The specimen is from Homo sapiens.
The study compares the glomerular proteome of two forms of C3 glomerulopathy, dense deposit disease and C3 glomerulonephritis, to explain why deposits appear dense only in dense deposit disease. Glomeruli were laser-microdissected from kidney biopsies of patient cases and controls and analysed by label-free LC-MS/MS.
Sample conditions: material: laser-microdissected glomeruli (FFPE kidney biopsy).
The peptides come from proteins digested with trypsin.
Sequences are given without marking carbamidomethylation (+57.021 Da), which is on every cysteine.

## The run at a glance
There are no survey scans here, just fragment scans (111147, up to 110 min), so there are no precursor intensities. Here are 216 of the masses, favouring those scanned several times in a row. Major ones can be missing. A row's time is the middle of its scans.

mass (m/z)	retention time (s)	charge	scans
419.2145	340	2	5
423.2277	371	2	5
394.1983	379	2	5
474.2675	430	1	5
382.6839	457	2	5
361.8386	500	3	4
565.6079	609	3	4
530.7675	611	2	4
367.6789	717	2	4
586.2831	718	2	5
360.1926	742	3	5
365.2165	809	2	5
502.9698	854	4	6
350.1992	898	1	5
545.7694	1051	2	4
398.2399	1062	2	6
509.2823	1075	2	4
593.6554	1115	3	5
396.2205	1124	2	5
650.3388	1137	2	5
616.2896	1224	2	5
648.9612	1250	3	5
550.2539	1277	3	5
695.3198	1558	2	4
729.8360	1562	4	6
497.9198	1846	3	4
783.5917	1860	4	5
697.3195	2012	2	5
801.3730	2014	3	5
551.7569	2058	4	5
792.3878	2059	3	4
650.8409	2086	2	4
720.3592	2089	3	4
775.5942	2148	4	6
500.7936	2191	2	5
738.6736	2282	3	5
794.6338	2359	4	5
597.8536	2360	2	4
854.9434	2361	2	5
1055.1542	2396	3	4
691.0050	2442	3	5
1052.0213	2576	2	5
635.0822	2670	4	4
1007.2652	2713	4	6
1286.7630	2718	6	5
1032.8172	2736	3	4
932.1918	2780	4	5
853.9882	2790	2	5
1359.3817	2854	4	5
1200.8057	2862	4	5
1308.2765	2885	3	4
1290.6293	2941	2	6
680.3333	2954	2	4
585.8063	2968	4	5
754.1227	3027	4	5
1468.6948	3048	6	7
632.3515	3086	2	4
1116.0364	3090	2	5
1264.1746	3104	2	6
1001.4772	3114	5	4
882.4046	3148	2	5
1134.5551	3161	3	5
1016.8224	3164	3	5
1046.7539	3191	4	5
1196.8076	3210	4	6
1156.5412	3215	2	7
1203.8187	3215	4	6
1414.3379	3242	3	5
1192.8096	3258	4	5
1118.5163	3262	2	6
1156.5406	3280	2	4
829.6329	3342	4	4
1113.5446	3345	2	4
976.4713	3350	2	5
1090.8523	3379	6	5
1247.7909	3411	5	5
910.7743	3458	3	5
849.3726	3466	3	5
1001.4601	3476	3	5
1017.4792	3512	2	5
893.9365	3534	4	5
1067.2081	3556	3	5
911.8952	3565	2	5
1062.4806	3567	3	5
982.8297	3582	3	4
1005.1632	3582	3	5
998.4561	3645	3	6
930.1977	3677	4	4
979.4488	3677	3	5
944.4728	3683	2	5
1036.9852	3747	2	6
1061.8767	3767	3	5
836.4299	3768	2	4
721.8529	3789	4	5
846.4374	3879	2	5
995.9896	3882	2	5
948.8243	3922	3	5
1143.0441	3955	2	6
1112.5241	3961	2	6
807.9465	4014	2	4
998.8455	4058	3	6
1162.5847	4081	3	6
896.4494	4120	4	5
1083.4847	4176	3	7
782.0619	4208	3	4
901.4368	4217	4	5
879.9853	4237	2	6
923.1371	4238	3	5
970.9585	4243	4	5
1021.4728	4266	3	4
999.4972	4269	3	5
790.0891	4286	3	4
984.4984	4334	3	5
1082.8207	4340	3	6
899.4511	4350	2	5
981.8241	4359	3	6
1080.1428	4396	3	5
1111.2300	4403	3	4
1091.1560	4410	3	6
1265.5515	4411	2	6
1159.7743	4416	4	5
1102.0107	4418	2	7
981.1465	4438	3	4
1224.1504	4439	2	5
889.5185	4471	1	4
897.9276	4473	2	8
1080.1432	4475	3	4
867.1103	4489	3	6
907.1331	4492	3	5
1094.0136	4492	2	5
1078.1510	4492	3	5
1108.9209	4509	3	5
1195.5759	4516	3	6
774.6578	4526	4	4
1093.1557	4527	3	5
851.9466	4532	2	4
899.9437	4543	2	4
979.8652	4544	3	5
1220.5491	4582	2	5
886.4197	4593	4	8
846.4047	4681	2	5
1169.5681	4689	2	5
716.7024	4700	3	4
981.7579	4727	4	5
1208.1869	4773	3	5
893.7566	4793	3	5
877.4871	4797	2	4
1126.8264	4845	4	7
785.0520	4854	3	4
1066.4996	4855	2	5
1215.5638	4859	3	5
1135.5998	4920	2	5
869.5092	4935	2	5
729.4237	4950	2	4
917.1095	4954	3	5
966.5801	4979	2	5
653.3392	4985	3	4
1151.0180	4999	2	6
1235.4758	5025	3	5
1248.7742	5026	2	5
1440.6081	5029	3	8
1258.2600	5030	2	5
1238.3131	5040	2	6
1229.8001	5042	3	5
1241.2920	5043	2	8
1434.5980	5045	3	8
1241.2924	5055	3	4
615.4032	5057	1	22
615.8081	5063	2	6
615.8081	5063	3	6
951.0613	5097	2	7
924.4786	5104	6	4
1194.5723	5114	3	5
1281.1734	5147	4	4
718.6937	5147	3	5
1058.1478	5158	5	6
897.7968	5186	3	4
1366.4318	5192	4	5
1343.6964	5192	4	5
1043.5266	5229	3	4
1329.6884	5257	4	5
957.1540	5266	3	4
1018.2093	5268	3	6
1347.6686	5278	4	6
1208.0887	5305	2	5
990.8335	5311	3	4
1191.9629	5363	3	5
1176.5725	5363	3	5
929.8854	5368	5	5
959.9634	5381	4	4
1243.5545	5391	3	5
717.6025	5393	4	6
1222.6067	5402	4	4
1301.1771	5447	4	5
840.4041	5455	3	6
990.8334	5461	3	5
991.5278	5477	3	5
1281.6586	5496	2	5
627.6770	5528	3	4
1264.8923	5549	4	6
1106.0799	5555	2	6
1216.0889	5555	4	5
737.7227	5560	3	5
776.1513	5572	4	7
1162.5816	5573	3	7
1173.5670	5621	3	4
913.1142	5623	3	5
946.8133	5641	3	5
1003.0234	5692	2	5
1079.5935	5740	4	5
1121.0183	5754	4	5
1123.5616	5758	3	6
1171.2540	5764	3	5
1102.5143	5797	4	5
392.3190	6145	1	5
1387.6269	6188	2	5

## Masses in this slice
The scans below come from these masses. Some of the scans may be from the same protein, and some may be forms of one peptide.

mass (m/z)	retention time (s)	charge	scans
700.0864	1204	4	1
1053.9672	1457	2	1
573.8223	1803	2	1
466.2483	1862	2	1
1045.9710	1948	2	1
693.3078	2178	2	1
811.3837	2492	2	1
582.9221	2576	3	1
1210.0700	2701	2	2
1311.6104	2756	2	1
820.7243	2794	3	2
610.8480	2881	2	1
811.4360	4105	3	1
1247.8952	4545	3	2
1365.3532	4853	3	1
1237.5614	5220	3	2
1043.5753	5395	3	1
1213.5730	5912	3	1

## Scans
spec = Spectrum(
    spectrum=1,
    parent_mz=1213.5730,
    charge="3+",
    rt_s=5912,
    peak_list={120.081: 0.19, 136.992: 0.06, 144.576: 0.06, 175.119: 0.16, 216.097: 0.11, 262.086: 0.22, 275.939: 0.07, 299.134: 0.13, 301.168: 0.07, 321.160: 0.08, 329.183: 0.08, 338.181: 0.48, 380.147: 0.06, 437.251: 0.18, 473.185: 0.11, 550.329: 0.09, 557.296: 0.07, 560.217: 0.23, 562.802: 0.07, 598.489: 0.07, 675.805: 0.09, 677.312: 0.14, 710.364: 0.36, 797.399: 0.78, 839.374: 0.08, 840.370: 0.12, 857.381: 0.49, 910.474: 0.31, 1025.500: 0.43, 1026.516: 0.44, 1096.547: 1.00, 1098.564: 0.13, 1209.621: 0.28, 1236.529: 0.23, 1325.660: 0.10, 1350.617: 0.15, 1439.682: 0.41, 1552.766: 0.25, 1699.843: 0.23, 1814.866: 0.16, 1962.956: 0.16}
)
Labelled peaks: 175.119 (y1); 338.181 (y2); 437.251 (y3); 550.329 (y4); 710.364 (y5); 797.399 (y6); 910.474 (y7); 1025.500 (y8); 1096.547 (y9); 1209.621 (y10); 1439.682 (y12); 1552.766 (y13); 1699.843 (y14); 1814.866 (y15); 262.086 (b2); 473.185 (b4); 560.217 (b5); 857.381 (b8); 1236.529 (b11); 321.160 (y2-NH3); 839.374 (b8-H2O); 216.097 (internal-SQ); 299.134 (internal-PNS); 329.183 (internal-ISQ); 380.147 (internal-TYD); 677.312 (internal-PSITYD); 120.081 (immonium F)
Call: M[+15.9949]NPNSPSITYDISQLFDFIDDLADLSCLVYR (very high, 99%)
From: Enhancer of rudimentary homolog (ERH, P84090)

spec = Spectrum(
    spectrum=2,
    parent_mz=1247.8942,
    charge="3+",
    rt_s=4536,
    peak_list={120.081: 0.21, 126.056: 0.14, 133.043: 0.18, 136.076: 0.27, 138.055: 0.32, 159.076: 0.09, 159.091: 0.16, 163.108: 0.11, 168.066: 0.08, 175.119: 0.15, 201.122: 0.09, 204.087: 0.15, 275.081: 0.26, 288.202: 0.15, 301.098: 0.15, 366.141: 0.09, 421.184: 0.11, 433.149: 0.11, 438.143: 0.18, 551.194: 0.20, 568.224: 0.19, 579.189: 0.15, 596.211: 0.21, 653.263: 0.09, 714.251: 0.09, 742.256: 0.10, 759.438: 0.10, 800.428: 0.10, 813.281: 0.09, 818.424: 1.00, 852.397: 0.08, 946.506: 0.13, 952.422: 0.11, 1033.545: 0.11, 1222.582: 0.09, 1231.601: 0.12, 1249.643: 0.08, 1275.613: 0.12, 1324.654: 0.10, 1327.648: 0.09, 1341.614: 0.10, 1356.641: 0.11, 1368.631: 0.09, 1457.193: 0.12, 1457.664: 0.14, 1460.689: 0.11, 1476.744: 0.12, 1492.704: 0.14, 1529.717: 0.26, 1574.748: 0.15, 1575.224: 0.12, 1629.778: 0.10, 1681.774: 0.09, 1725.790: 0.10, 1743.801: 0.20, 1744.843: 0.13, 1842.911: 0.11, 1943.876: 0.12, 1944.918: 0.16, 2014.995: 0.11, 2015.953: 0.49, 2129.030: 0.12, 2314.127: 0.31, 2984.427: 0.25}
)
Labelled peaks: 818.424 (y7); 946.506 (y8); 1033.545 (y9); 1327.648 (y11); 1529.717 (y13); 1743.801 (y15); 1842.911 (y16); 2014.995 (y18); 2314.127 (y20); 159.076 (b2); 433.149 (b4); 596.211 (b5); 800.428 (y7-H2O); 1725.790 (y15-H2O); 1222.582 (y21-NH3(2+)); 301.098 (b3-H2O); 579.189 (b5-NH3); 742.256 (b6-NH3); 813.281 (b7-NH3); 201.122 (internal-TV); 275.081 (internal-CN); 421.184 (internal-SFW); 438.143 (internal-CNY); 120.081 (immonium F); 133.043 (immonium C(cam)); 136.076 (immonium Y); 159.091 (immonium W)
Call: GTCNYYANSYSFWLATVDVSDM[+15.9949]FSKP[+15.9949]QSETLK (very low, 30%)
From: Collagen alpha-5(IV) chain (COL4A5, P29400), if the peptide is right

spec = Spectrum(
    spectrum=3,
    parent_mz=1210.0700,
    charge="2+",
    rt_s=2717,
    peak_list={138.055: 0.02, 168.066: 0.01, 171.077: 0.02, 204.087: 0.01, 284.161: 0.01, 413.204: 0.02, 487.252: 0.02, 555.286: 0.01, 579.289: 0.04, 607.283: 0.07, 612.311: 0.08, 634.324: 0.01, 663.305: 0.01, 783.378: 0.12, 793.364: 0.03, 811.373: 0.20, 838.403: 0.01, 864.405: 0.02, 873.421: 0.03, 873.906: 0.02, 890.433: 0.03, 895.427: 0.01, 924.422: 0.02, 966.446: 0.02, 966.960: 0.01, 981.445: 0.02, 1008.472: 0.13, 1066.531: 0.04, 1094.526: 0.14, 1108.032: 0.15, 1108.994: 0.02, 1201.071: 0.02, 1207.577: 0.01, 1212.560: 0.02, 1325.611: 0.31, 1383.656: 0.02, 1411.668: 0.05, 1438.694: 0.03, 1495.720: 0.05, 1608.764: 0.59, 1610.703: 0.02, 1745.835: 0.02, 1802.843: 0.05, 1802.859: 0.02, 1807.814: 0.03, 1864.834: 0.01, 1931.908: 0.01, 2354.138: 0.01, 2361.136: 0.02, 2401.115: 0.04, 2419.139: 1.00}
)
Labelled peaks: 555.286 (y5); 612.311 (y6); 838.403 (y8); 895.427 (y9); 1008.472 (y10); 1212.560 (y12); 1325.611 (y13); 663.305 (y13(2+)); 1438.694 (y14); 1495.720 (y15); 1608.764 (y16); 1745.835 (y17); 873.421 (y17(2+)); 1802.843 (y18); 1931.908 (y19); 966.446 (y19(2+)); 1108.032 (y22(2+)); 811.373 (b8); 924.422 (b9); 981.445 (b10); 1094.526 (b11); 1207.577 (b12); 1411.668 (b14); 1807.814 (b18); 1864.834 (b19); 864.405 (y17-H2O(2+)); 793.364 (b8-H2O); 783.378 (a8); 1066.531 (a11); 1201.071 (p-H2O(2+)); 2419.139 (p); 171.077 (internal-P[+15.9949]G); 284.161 (internal-P[+15.9949]GL); 413.204 (internal-P[+15.9949]GLE); 607.283 (internal-P[+15.9949]GLEGH)
Call: GFP[+15.9949]GLEGHP[+15.9949]GLP[+15.9949]GFP[+15.9949]GPEGP[+15.9949]P[+15.9949]GPR (very low, 35%); else GFP[+15.9949]GLEGHP[+15.9949]GLP[+15.9949]GFP[+15.9949]GPEGPP[+15.9949]GP[+15.9949]R (very low, 35%)
These differ only in where the modification sits.
From: Collagen alpha-5(IV) chain (COL4A5, P29400), if the peptide is right

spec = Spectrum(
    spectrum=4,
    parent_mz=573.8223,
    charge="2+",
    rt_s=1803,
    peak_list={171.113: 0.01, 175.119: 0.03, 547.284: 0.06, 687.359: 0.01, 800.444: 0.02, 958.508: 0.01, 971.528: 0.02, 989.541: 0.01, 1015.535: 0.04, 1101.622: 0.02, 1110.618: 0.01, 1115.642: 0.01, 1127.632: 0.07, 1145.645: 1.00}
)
Labelled peaks: no assignments
Call: unknown

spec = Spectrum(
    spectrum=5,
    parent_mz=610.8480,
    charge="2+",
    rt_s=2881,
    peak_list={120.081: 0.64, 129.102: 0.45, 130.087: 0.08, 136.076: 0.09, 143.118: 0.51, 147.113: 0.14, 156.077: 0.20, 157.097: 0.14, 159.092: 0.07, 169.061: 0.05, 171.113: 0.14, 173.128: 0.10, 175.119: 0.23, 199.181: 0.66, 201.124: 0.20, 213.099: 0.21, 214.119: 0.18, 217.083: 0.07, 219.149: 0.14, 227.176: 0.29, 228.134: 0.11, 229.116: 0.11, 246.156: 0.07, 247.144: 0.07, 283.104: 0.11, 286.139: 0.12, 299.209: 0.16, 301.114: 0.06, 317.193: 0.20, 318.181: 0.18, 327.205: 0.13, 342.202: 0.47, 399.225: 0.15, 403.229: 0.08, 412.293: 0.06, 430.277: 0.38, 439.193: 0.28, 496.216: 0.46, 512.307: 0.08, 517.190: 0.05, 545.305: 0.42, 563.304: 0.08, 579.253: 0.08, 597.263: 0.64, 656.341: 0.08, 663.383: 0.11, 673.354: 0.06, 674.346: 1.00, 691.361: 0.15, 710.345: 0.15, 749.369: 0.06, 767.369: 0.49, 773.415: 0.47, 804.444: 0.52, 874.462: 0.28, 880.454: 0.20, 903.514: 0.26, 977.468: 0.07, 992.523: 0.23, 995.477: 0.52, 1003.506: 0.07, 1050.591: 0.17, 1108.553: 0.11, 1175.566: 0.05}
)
Labelled peaks: 147.113 (y1); 563.304 (y5); 691.361 (y6); 804.444 (y7); 903.514 (y8); 1050.591 (y9); 171.113 (b2); 318.181 (b3); 874.462 (b8); 129.102 (y1-H2O); 130.087 (y1-NH3); 673.354 (y6-H2O); 143.118 (a2); 120.081 (immonium F)
Call: GIFVIQSESLK (very high, 99%)
From: Secretory phospholipase A2 receptor (PLA2R1, Q13018)
Another precursor seems to contribute: GVGIISEGNETVEDIAAR, charge 3, m/z 610.65; its peaks: 157.097 (b2); 175.119 (y1); 214.119 (b3); 246.156 (y2); 317.193 (y3); 327.205 (b4); 430.277 (y4); 545.305 (y5); 674.346 (y6); 773.415 (y7); 1003.506 (y9)

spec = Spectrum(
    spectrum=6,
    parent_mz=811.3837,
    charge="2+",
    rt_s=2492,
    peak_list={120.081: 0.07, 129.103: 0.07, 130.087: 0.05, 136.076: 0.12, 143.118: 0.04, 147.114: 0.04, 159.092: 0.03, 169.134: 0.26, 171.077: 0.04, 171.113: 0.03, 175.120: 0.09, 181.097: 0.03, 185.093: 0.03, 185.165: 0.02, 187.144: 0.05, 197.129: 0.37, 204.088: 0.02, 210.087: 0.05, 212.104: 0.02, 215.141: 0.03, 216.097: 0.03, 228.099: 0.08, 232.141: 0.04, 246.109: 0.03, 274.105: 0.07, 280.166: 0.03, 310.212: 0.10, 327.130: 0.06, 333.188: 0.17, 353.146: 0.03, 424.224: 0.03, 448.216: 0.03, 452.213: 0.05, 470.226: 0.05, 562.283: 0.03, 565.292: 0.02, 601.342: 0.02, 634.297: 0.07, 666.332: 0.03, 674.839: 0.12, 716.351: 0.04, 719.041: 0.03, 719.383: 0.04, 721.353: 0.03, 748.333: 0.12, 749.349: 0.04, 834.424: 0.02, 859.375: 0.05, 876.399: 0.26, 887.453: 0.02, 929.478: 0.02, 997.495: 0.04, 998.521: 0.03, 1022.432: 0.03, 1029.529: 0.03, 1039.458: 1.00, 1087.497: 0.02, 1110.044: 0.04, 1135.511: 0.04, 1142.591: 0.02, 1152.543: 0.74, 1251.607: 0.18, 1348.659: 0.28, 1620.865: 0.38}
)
Labelled peaks: 175.120 (y1); 232.141 (y2); 333.188 (y3); 448.216 (y4); 634.297 (y5); 748.333 (y6); 876.399 (y7); 1039.458 (y8); 1152.543 (y9); 1251.607 (y10); 1348.659 (y11); 674.839 (y11(2+)); 274.105 (b3); 470.226 (b5); 859.375 (y7-NH3); 1022.432 (y8-NH3); 1135.511 (y9-NH3); 666.332 (y11-NH3(2+)); 716.351 (y12-H2O(2+)); 353.146 (b4-H2O); 452.213 (b5-H2O); 565.292 (b6-H2O); 246.109 (a3); 169.134 (internal-PV-CO); 197.129 (internal-PV); 310.212 (internal-PVI); 136.076 (immonium Y); 159.092 (immonium W)
Call: DGTPVIYQNWDTGR (very high, 99%)
From: Secretory phospholipase A2 receptor (PLA2R1, Q13018)

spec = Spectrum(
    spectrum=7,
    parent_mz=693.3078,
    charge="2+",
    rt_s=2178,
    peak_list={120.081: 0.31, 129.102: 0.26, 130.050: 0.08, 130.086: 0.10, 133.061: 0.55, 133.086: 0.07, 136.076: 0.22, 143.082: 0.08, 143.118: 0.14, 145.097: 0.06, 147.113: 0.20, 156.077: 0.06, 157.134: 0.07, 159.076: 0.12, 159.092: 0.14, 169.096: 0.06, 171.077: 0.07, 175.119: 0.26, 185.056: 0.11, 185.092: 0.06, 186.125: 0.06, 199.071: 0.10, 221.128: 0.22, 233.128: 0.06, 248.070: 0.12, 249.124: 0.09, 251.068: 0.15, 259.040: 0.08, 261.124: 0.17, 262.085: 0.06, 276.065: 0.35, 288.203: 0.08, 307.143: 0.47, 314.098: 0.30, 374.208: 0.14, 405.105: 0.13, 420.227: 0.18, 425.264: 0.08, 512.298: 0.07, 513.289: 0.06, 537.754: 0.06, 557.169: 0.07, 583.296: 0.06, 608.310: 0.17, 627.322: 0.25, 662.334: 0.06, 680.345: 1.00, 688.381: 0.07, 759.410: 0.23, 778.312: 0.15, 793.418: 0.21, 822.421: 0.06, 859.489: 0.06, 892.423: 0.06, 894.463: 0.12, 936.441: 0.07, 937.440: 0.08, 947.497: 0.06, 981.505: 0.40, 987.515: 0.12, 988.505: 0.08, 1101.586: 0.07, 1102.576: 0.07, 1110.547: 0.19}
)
Labelled peaks: 147.113 (y1); 307.143 (y2); 420.227 (y3); 583.296 (y4); 680.345 (y5); 793.418 (y6); 894.463 (y7); 981.505 (y8); 1110.547 (y9); 276.065 (b2); 405.105 (b3); 129.102 (y1-H2O); 130.086 (y1-NH3); 248.070 (a2); 374.208 (internal-LPY); 136.076 (immonium Y)
Call: DCESTLPYICK (very high, 99%)
From: Secretory phospholipase A2 receptor (PLA2R1, Q13018)

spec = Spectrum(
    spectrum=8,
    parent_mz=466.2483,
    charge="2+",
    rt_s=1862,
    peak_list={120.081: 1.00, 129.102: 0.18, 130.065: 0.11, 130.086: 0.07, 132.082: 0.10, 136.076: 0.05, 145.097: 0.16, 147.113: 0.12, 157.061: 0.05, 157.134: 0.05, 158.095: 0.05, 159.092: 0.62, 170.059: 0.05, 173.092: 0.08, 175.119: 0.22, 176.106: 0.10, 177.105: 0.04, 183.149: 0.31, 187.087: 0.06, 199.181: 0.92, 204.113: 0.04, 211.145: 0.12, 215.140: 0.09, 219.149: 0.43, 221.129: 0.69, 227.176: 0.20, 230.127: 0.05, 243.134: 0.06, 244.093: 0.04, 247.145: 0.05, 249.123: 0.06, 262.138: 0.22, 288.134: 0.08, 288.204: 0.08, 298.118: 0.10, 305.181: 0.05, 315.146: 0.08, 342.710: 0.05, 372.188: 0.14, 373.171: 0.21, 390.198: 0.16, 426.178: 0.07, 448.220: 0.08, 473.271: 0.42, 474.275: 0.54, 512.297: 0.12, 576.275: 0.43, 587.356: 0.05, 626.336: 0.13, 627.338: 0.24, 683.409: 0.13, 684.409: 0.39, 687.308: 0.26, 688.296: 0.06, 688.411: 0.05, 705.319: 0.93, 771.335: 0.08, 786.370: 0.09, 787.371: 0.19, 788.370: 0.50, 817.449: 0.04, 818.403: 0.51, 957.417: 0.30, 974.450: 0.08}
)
Labelled peaks: 147.113 (y1); 262.138 (y2); 390.198 (y3); 576.275 (y4); 705.319 (y5); 818.403 (y6); 227.176 (b2); 129.102 (y1-H2O); 130.086 (y1-NH3); 372.188 (y3-H2O); 373.171 (y3-NH3); 687.308 (y5-H2O); 688.296 (y5-NH3); 199.181 (a2); 159.092 (immonium W)
Call: LLEWQDK (very high, 99%)
From: Secretory phospholipase A2 receptor (PLA2R1, Q13018)

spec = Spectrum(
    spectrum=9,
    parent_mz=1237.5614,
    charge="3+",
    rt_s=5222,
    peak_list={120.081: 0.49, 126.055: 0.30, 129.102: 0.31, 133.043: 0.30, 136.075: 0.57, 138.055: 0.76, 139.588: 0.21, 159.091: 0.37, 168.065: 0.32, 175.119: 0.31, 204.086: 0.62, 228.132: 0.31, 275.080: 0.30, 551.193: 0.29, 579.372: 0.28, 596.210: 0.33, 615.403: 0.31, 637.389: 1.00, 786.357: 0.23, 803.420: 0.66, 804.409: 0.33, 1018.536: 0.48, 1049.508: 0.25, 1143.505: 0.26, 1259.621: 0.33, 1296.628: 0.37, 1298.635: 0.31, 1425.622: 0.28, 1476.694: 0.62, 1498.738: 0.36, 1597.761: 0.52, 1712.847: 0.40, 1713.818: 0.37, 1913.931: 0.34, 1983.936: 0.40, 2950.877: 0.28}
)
Labelled peaks: 803.420 (y7); 1018.536 (y9); 1296.628 (y11); 1498.738 (y13); 1597.761 (y14); 1983.936 (y18); 1476.694 (y26(2+)); 596.210 (b5); 129.102 (y1-H2O); 120.081 (immonium F); 133.043 (immonium C(cam)); 136.075 (immonium Y); 159.091 (immonium W)
Call: GTCNYYANSYSFWLATVDVSDMFSKPQ[+0.9840]SETLK (moderate, 80%)
From: Collagen alpha-5(IV) chain (COL4A5, P29400), if the peptide is right

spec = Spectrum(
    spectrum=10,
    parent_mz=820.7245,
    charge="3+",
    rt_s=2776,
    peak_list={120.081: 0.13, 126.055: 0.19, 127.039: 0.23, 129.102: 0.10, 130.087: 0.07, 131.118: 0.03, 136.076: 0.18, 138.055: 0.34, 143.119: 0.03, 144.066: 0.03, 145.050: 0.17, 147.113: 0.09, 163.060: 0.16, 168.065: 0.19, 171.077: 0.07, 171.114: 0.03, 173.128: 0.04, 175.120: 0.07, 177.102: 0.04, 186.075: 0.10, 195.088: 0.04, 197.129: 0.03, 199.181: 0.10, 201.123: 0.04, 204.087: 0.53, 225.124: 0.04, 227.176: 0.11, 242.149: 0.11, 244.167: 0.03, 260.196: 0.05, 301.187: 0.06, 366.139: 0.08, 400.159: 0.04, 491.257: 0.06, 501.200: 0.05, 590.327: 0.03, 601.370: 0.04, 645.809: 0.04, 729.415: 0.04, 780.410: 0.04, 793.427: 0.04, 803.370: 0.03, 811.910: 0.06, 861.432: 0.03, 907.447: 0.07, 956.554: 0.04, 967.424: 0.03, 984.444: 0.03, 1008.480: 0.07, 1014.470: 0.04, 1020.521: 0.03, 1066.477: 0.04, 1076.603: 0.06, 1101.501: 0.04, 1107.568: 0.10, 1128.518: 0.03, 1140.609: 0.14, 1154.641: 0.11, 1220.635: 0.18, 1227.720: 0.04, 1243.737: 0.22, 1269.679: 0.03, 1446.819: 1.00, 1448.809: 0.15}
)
Labelled peaks: 175.120 (y1); 491.257 (y4); 590.327 (y5); 227.176 (b2); 199.181 (a2); 138.055 (HexNAc fragment oxonium); 144.066 (HexNAc fragment oxonium); 168.065 (HexNAc-2H2O oxonium); 186.075 (HexNAc-H2O oxonium); 204.087 (HexNAc oxonium); 366.139 (HexHexNAc oxonium); 1243.737 (Y0); 1446.819 (Y1); 173.128 (internal-LS-CO); 201.123 (internal-LS)
Call: LLLSIN[+1216.4229]VTNTR (high, 90%)
From: Integrin alpha-3 (ITGA3, P26006)

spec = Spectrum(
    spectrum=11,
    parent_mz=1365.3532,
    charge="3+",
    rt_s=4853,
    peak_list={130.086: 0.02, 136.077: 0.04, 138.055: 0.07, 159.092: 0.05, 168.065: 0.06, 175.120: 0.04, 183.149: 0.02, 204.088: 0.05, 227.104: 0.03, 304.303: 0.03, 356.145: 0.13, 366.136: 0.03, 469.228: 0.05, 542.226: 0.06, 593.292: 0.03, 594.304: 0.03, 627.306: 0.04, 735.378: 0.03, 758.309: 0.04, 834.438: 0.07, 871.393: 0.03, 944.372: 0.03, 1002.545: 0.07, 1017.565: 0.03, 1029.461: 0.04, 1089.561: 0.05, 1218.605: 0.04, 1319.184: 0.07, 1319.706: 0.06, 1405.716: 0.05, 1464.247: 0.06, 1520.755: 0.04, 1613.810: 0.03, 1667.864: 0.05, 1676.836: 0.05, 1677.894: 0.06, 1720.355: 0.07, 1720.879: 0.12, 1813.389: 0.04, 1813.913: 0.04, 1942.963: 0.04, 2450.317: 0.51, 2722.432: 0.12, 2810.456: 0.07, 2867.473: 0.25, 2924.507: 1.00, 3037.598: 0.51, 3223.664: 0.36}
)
Labelled peaks: 175.120 (y1); 735.378 (y7); 834.438 (y8); 1002.545 (y10); 1089.561 (y11); 1218.605 (y12); 1667.864 (y17); 1017.565 (y20(2+)); 2450.317 (y24); 2810.456 (y27); 1405.716 (y27(2+)); 2867.473 (y28); 2924.507 (y29); 3037.598 (y30); 3223.664 (y31); 1676.836 (y32(2+)); 1720.355 (y33(2+)); 1813.389 (y34(2+)); 469.228 (b4); 871.393 (b7); 183.149 (a2); 227.104 (internal-PE); 356.145 (internal-PEE); 542.226 (internal-PEEW); 136.077 (immonium Y); 159.092 (immonium W)
Call: LPEEWSQ[+0.9840]WLGGSSWPGYVRPLPPAAIESPAVAAPAYSR (high, 85%)
From: Heat shock protein beta-1 (HSPB1, P04792)

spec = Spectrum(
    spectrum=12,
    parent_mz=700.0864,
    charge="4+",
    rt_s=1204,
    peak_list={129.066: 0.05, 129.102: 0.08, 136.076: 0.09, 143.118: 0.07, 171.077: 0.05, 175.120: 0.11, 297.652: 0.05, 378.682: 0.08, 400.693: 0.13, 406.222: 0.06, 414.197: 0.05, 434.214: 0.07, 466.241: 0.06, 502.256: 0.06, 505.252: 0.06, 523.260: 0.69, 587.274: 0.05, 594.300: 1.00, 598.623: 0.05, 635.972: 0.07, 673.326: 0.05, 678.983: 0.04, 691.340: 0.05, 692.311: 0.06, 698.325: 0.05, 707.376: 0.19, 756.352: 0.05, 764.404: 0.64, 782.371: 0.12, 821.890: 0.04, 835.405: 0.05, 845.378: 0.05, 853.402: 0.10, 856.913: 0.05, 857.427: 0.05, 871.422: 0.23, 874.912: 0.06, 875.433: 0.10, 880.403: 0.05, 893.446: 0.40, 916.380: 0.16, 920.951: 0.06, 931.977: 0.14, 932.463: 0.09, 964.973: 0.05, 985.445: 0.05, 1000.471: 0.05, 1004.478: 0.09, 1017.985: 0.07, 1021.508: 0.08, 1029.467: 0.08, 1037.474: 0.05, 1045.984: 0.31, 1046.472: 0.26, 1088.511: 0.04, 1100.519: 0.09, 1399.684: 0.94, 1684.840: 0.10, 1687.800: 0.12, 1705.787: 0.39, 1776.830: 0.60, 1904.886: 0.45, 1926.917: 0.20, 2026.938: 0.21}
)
Labelled peaks: 175.120 (y1); 466.241 (y3); 523.260 (y4); 594.300 (y5); 297.652 (y5(2+)); 707.376 (y6); 764.404 (y7); 893.446 (y8); 1021.508 (y9); 1926.917 (y17); 129.066 (b2); 434.214 (b5); 505.252 (b6); 400.693 (b9(2+)); 871.422 (b10); 1705.787 (b17); 853.402 (b17(2+)); 1776.830 (b18); 1904.886 (b19); 1045.984 (b21(2+)); 875.433 (y8-H2O); 1004.478 (y9-NH3); 502.256 (y9-H2O(2+)); 782.371 (b9-H2O); 1687.800 (b17-H2O); 880.403 (b18-NH3(2+)); 2026.938 (b21-CH4SO); 1037.474 (b21-NH3(2+)); 406.222 (a5); 136.076 (immonium Y)
Call: AGPAHAGHTAPM[+15.9949]RPSYSAQEGLAGYQR (very high, 99%)
From: Tensin-1 (TNS1, Q9HBL0)

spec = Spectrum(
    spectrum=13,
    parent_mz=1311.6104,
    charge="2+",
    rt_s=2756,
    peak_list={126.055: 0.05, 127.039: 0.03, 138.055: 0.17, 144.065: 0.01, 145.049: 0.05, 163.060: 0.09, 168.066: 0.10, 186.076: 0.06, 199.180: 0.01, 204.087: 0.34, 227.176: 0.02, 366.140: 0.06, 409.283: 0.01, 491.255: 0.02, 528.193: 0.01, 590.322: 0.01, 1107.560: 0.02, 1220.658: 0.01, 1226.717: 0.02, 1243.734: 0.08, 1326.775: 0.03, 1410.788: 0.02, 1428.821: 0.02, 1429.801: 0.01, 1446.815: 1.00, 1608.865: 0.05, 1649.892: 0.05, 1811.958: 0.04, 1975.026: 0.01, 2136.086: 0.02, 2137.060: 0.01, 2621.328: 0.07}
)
Labelled peaks: 491.255 (y4); 590.322 (y5); 227.176 (b2); 409.283 (b4-H2O); 199.180 (a2); 138.055 (HexNAc fragment oxonium); 144.065 (HexNAc fragment oxonium); 168.066 (HexNAc-2H2O oxonium); 186.076 (HexNAc-H2O oxonium); 204.087 (HexNAc oxonium); 366.140 (HexHexNAc oxonium); 528.193 (Hex2HexNAc oxonium); 1243.734 (Y0); 1446.815 (Y1); 1649.892 (Y2); 1811.958 (Y3); 2136.086 (Y5)
Call: LLLSIN[+1378.4757]VTNTR (high, 90%)
From: Integrin alpha-3 (ITGA3, P26006)

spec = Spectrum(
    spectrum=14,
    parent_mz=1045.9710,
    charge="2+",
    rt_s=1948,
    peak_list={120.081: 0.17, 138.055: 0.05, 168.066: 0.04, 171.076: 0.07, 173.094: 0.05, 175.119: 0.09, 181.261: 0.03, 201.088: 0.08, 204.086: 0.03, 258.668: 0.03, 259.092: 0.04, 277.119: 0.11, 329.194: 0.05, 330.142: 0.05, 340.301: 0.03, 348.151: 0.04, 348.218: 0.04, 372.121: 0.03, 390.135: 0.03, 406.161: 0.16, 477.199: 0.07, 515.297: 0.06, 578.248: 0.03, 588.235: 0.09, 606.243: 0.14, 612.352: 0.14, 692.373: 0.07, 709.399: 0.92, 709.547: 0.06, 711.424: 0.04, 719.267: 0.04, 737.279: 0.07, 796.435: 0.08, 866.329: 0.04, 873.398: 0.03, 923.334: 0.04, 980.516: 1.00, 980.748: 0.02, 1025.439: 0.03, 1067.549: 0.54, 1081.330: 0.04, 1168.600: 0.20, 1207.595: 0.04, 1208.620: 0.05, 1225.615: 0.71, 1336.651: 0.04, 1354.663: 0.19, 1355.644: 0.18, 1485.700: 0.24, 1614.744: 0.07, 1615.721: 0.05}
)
Labelled peaks: 175.119 (y1); 515.297 (y5); 612.352 (y6); 709.399 (y7); 796.435 (y8); 980.516 (y10); 1067.549 (y11); 1168.600 (y12); 1225.615 (y13); 1354.663 (y14); 1485.700 (y15); 1614.744 (y16); 201.088 (b2); 348.151 (b3); 477.199 (b4); 606.243 (b5); 737.279 (b6); 866.329 (b7); 923.334 (b8); 692.373 (y7-NH3); 1207.595 (y13-H2O); 1336.651 (y14-H2O); 330.142 (b3-H2O); 588.235 (b5-H2O); 719.267 (b6-H2O); 173.094 (a2); 578.248 (a5); 259.092 (internal-EE); 277.119 (internal-FE); 372.121 (internal-EEM-H2O); 390.135 (internal-EEM); 406.161 (internal-FEE); 120.081 (immonium F)
Call: EAFEEMEGTSPSSPPPSGVR (very high, 99%)
From: Tensin-1 (TNS1, Q9HBL0)

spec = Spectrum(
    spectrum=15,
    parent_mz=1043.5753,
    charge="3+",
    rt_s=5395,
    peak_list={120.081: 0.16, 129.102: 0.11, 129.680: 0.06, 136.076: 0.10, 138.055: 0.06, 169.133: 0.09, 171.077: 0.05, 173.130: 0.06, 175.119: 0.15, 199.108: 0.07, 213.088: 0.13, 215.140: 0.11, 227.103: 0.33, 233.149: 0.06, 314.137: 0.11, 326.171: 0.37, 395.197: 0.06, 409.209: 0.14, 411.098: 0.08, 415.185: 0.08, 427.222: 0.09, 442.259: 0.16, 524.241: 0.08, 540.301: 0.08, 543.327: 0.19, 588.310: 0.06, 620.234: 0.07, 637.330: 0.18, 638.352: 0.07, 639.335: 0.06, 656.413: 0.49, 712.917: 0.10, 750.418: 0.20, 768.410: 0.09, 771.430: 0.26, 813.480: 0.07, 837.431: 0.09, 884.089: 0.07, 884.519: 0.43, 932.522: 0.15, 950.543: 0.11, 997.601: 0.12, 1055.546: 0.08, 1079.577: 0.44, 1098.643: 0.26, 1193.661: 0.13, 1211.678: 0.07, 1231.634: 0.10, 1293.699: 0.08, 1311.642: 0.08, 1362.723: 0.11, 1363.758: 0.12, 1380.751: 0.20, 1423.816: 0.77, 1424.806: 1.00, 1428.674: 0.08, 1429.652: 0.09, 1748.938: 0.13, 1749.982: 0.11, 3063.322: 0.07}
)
Labelled peaks: 175.119 (y1); 543.327 (y5); 656.413 (y6); 771.430 (y7); 884.519 (y8); 997.601 (y9); 1098.643 (y10); 1423.816 (y13); 395.197 (b4); 524.241 (b5); 637.330 (b6); 750.418 (b7); 837.431 (b8); 950.543 (b9); 1079.577 (b10); 1293.699 (b12); 1380.751 (b13); 932.522 (b9-H2O); 638.352 (b12-H2O(2+)); 1362.723 (b13-H2O); 199.108 (internal-PE-CO); 213.088 (internal-PD); 215.140 (internal-IT); 227.103 (internal-PE); 314.137 (internal-SPE); 326.171 (internal-PEV); 415.185 (internal-TSPE); 540.301 (internal-PDLTI)
Call: GISHELISLEITSPEVPDLTIIDLPGITR (very high, 99%)
From: Interferon-induced GTP-binding protein Mx2 (MX2, P20592)

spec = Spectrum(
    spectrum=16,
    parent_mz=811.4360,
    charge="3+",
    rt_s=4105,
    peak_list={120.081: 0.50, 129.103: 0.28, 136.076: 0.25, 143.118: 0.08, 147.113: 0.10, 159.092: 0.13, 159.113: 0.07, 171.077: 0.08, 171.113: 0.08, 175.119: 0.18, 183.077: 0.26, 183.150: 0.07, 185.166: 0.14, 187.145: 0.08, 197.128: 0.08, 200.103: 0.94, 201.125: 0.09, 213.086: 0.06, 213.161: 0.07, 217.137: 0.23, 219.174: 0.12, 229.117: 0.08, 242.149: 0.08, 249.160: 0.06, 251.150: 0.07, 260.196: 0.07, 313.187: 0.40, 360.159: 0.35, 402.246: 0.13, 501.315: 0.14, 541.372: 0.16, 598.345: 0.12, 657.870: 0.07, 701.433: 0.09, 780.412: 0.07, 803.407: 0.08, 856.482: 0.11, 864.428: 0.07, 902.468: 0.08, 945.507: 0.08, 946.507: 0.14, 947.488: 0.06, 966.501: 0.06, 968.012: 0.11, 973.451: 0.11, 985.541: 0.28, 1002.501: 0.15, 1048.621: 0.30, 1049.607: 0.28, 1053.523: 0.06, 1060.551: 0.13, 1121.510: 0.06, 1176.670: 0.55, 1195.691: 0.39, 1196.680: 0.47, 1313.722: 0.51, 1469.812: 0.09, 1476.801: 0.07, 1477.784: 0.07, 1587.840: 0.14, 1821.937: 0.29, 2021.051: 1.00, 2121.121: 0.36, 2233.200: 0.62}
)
Labelled peaks: 175.119 (y1); 402.246 (y3); 501.315 (y4); 701.433 (y6); 1048.621 (y9); 1176.670 (y10); 1313.722 (y11); 1476.801 (y12); 2021.051 (y17); 1060.551 (y18(2+)); 2233.200 (y19); 200.103 (b2); 313.187 (b3); 966.501 (b17(2+)); 1587.840 (y13-NH3); 183.077 (b2-NH3); 185.166 (internal-LV-CO); 201.125 (internal-SI); 213.161 (internal-LV); 242.149 (internal-QL); 120.081 (immonium F); 136.076 (immonium Y)
Call: AQLVSITDQYHQSFLTVVLNR (very high, 99%)
From: Secretory phospholipase A2 receptor (PLA2R1, Q13018)

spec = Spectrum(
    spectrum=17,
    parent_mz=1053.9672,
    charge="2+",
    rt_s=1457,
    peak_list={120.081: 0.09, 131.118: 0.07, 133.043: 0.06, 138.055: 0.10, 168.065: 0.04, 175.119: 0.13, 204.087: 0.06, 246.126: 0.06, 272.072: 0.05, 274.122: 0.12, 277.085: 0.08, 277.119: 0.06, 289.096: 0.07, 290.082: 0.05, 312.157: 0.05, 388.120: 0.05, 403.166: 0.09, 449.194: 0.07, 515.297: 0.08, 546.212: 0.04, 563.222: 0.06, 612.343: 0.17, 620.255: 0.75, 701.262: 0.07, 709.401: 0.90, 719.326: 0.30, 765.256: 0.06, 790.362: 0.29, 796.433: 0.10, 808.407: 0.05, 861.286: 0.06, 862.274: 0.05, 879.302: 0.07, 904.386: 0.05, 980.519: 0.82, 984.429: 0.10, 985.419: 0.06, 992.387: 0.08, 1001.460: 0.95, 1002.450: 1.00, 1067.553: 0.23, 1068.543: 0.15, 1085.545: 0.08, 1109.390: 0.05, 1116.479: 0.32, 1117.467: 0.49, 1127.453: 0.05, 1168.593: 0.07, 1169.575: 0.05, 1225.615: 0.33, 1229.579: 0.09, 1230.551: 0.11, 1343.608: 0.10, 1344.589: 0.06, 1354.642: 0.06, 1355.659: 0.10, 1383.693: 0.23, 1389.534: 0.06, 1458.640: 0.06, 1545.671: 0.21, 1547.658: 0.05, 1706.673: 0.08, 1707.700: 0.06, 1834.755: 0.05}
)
Relative to scan 14, the neutral mass is about 15.99 Da heavier. The peaks in common include scan 14's y6, y7, y8, y10, y11, y12, y13 and y14.
Labelled peaks: 175.119 (y1); 515.297 (y5); 612.343 (y6); 709.401 (y7); 796.433 (y8); 980.519 (y10); 1067.553 (y11); 1168.593 (y12); 1225.615 (y13); 1354.642 (y14); 1109.390 (b10-H2O); 120.081 (immonium F)
Call: EAFEEM[+15.9949]EGTSPSSPPPSGVR (very high, 99%)
From: Tensin-1 (TNS1, Q9HBL0)

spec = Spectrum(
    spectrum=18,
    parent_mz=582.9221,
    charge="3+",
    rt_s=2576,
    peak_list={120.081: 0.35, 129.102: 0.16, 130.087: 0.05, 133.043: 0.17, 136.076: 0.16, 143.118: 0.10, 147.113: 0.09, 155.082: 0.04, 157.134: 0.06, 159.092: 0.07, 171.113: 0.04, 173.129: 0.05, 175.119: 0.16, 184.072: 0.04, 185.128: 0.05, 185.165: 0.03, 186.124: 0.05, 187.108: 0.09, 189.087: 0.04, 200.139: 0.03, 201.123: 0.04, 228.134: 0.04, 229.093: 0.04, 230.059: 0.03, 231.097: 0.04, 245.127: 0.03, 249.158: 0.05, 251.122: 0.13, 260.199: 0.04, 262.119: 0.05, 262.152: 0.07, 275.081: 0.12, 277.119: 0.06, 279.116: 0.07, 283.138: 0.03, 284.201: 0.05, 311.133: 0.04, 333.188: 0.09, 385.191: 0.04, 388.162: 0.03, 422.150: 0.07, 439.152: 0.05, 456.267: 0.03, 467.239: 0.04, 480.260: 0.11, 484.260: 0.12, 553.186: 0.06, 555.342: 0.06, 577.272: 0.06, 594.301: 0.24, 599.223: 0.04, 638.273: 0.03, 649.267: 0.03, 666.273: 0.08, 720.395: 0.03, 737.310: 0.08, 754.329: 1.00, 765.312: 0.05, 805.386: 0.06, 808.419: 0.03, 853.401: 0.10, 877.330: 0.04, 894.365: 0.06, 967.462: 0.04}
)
Labelled peaks: 175.119 (y1); 262.152 (y2); 333.188 (y3); 480.260 (y4); 594.301 (y5); 754.329 (y6); 853.401 (y7); 279.116 (b2); 439.152 (b3); 553.186 (b4); 666.273 (b5); 894.365 (b7); 245.127 (y2-NH3); 577.272 (y5-NH3); 737.310 (y6-NH3); 877.330 (b7-NH3); 251.122 (a2); 200.139 (internal-NI-CO); 228.134 (internal-NI); 229.093 (internal-NN); 262.119 (internal-NF); 275.081 (internal-CN); 422.150 (internal-FCN); 120.081 (immonium F); 133.043 (immonium C(cam))
Call: MFCNINNVCNFASR (very high, 99%)
From: Collagen alpha-5(IV) chain (COL4A5, P29400)

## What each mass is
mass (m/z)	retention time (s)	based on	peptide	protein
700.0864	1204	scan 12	AGPAHAGHTAPM[+15.9949]RPSYSAQEGLAGYQR	TNS1
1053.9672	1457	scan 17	EAFEEM[+15.9949]EGTSPSSPPPSGVR	TNS1
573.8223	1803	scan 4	no label	-
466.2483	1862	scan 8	LLEWQDK	PLA2R1
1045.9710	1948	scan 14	EAFEEMEGTSPSSPPPSGVR	TNS1
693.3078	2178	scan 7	DCESTLPYICK	PLA2R1
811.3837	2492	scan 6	DGTPVIYQNWDTGR	PLA2R1
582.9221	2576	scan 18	MFCNINNVCNFASR	COL4A5
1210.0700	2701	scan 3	GFP[+15.9949]GLEGHP[+15.9949]GLP[+15.9949]GFP[+15.9949]GPEGP[+15.9949]P[+15.9949]GPR (only a guess)	COL4A5, if the peptide is right
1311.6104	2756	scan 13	LLLSIN[+1378.4757]VTNTR	ITGA3
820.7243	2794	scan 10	LLLSIN[+1216.4229]VTNTR	ITGA3
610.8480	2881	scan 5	GIFVIQSESLK	PLA2R1
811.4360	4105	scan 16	AQLVSITDQYHQSFLTVVLNR	PLA2R1
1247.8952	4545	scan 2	GTCNYYANSYSFWLATVDVSDM[+15.9949]FSKP[+15.9949]QSETLK (only a guess)	COL4A5, if the peptide is right
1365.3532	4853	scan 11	LPEEWSQ[+0.9840]WLGGSSWPGYVRPLPPAAIESPAVAAPAYSR	HSPB1
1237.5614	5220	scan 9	GTCNYYANSYSFWLATVDVSDMFSKPQ[+0.9840]SETLK (uncertain)	COL4A5, if the peptide is right
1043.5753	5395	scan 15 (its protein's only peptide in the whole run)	GISHELISLEITSPEVPDLTIIDLPGITR	MX2 (rests on one peptide)
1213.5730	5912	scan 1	M[+15.9949]NPNSPSITYDISQLFDFIDDLADLSCLVYR	ERH

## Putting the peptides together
- Scans 5, 6, 7, 8 and 16: 5 peptides of Secretory phospholipase A2 receptor (PLA2R1, Q13018). These scans cover residues 32-49, 345-355, 890-903 and 1147-1167 of its 1463 residues.
- Scans 12, 14 and 17: 2 peptides of Tensin-1 (TNS1, Q9HBL0). These scans cover residues 692-718 and 1076-1095 of its 1839 residues.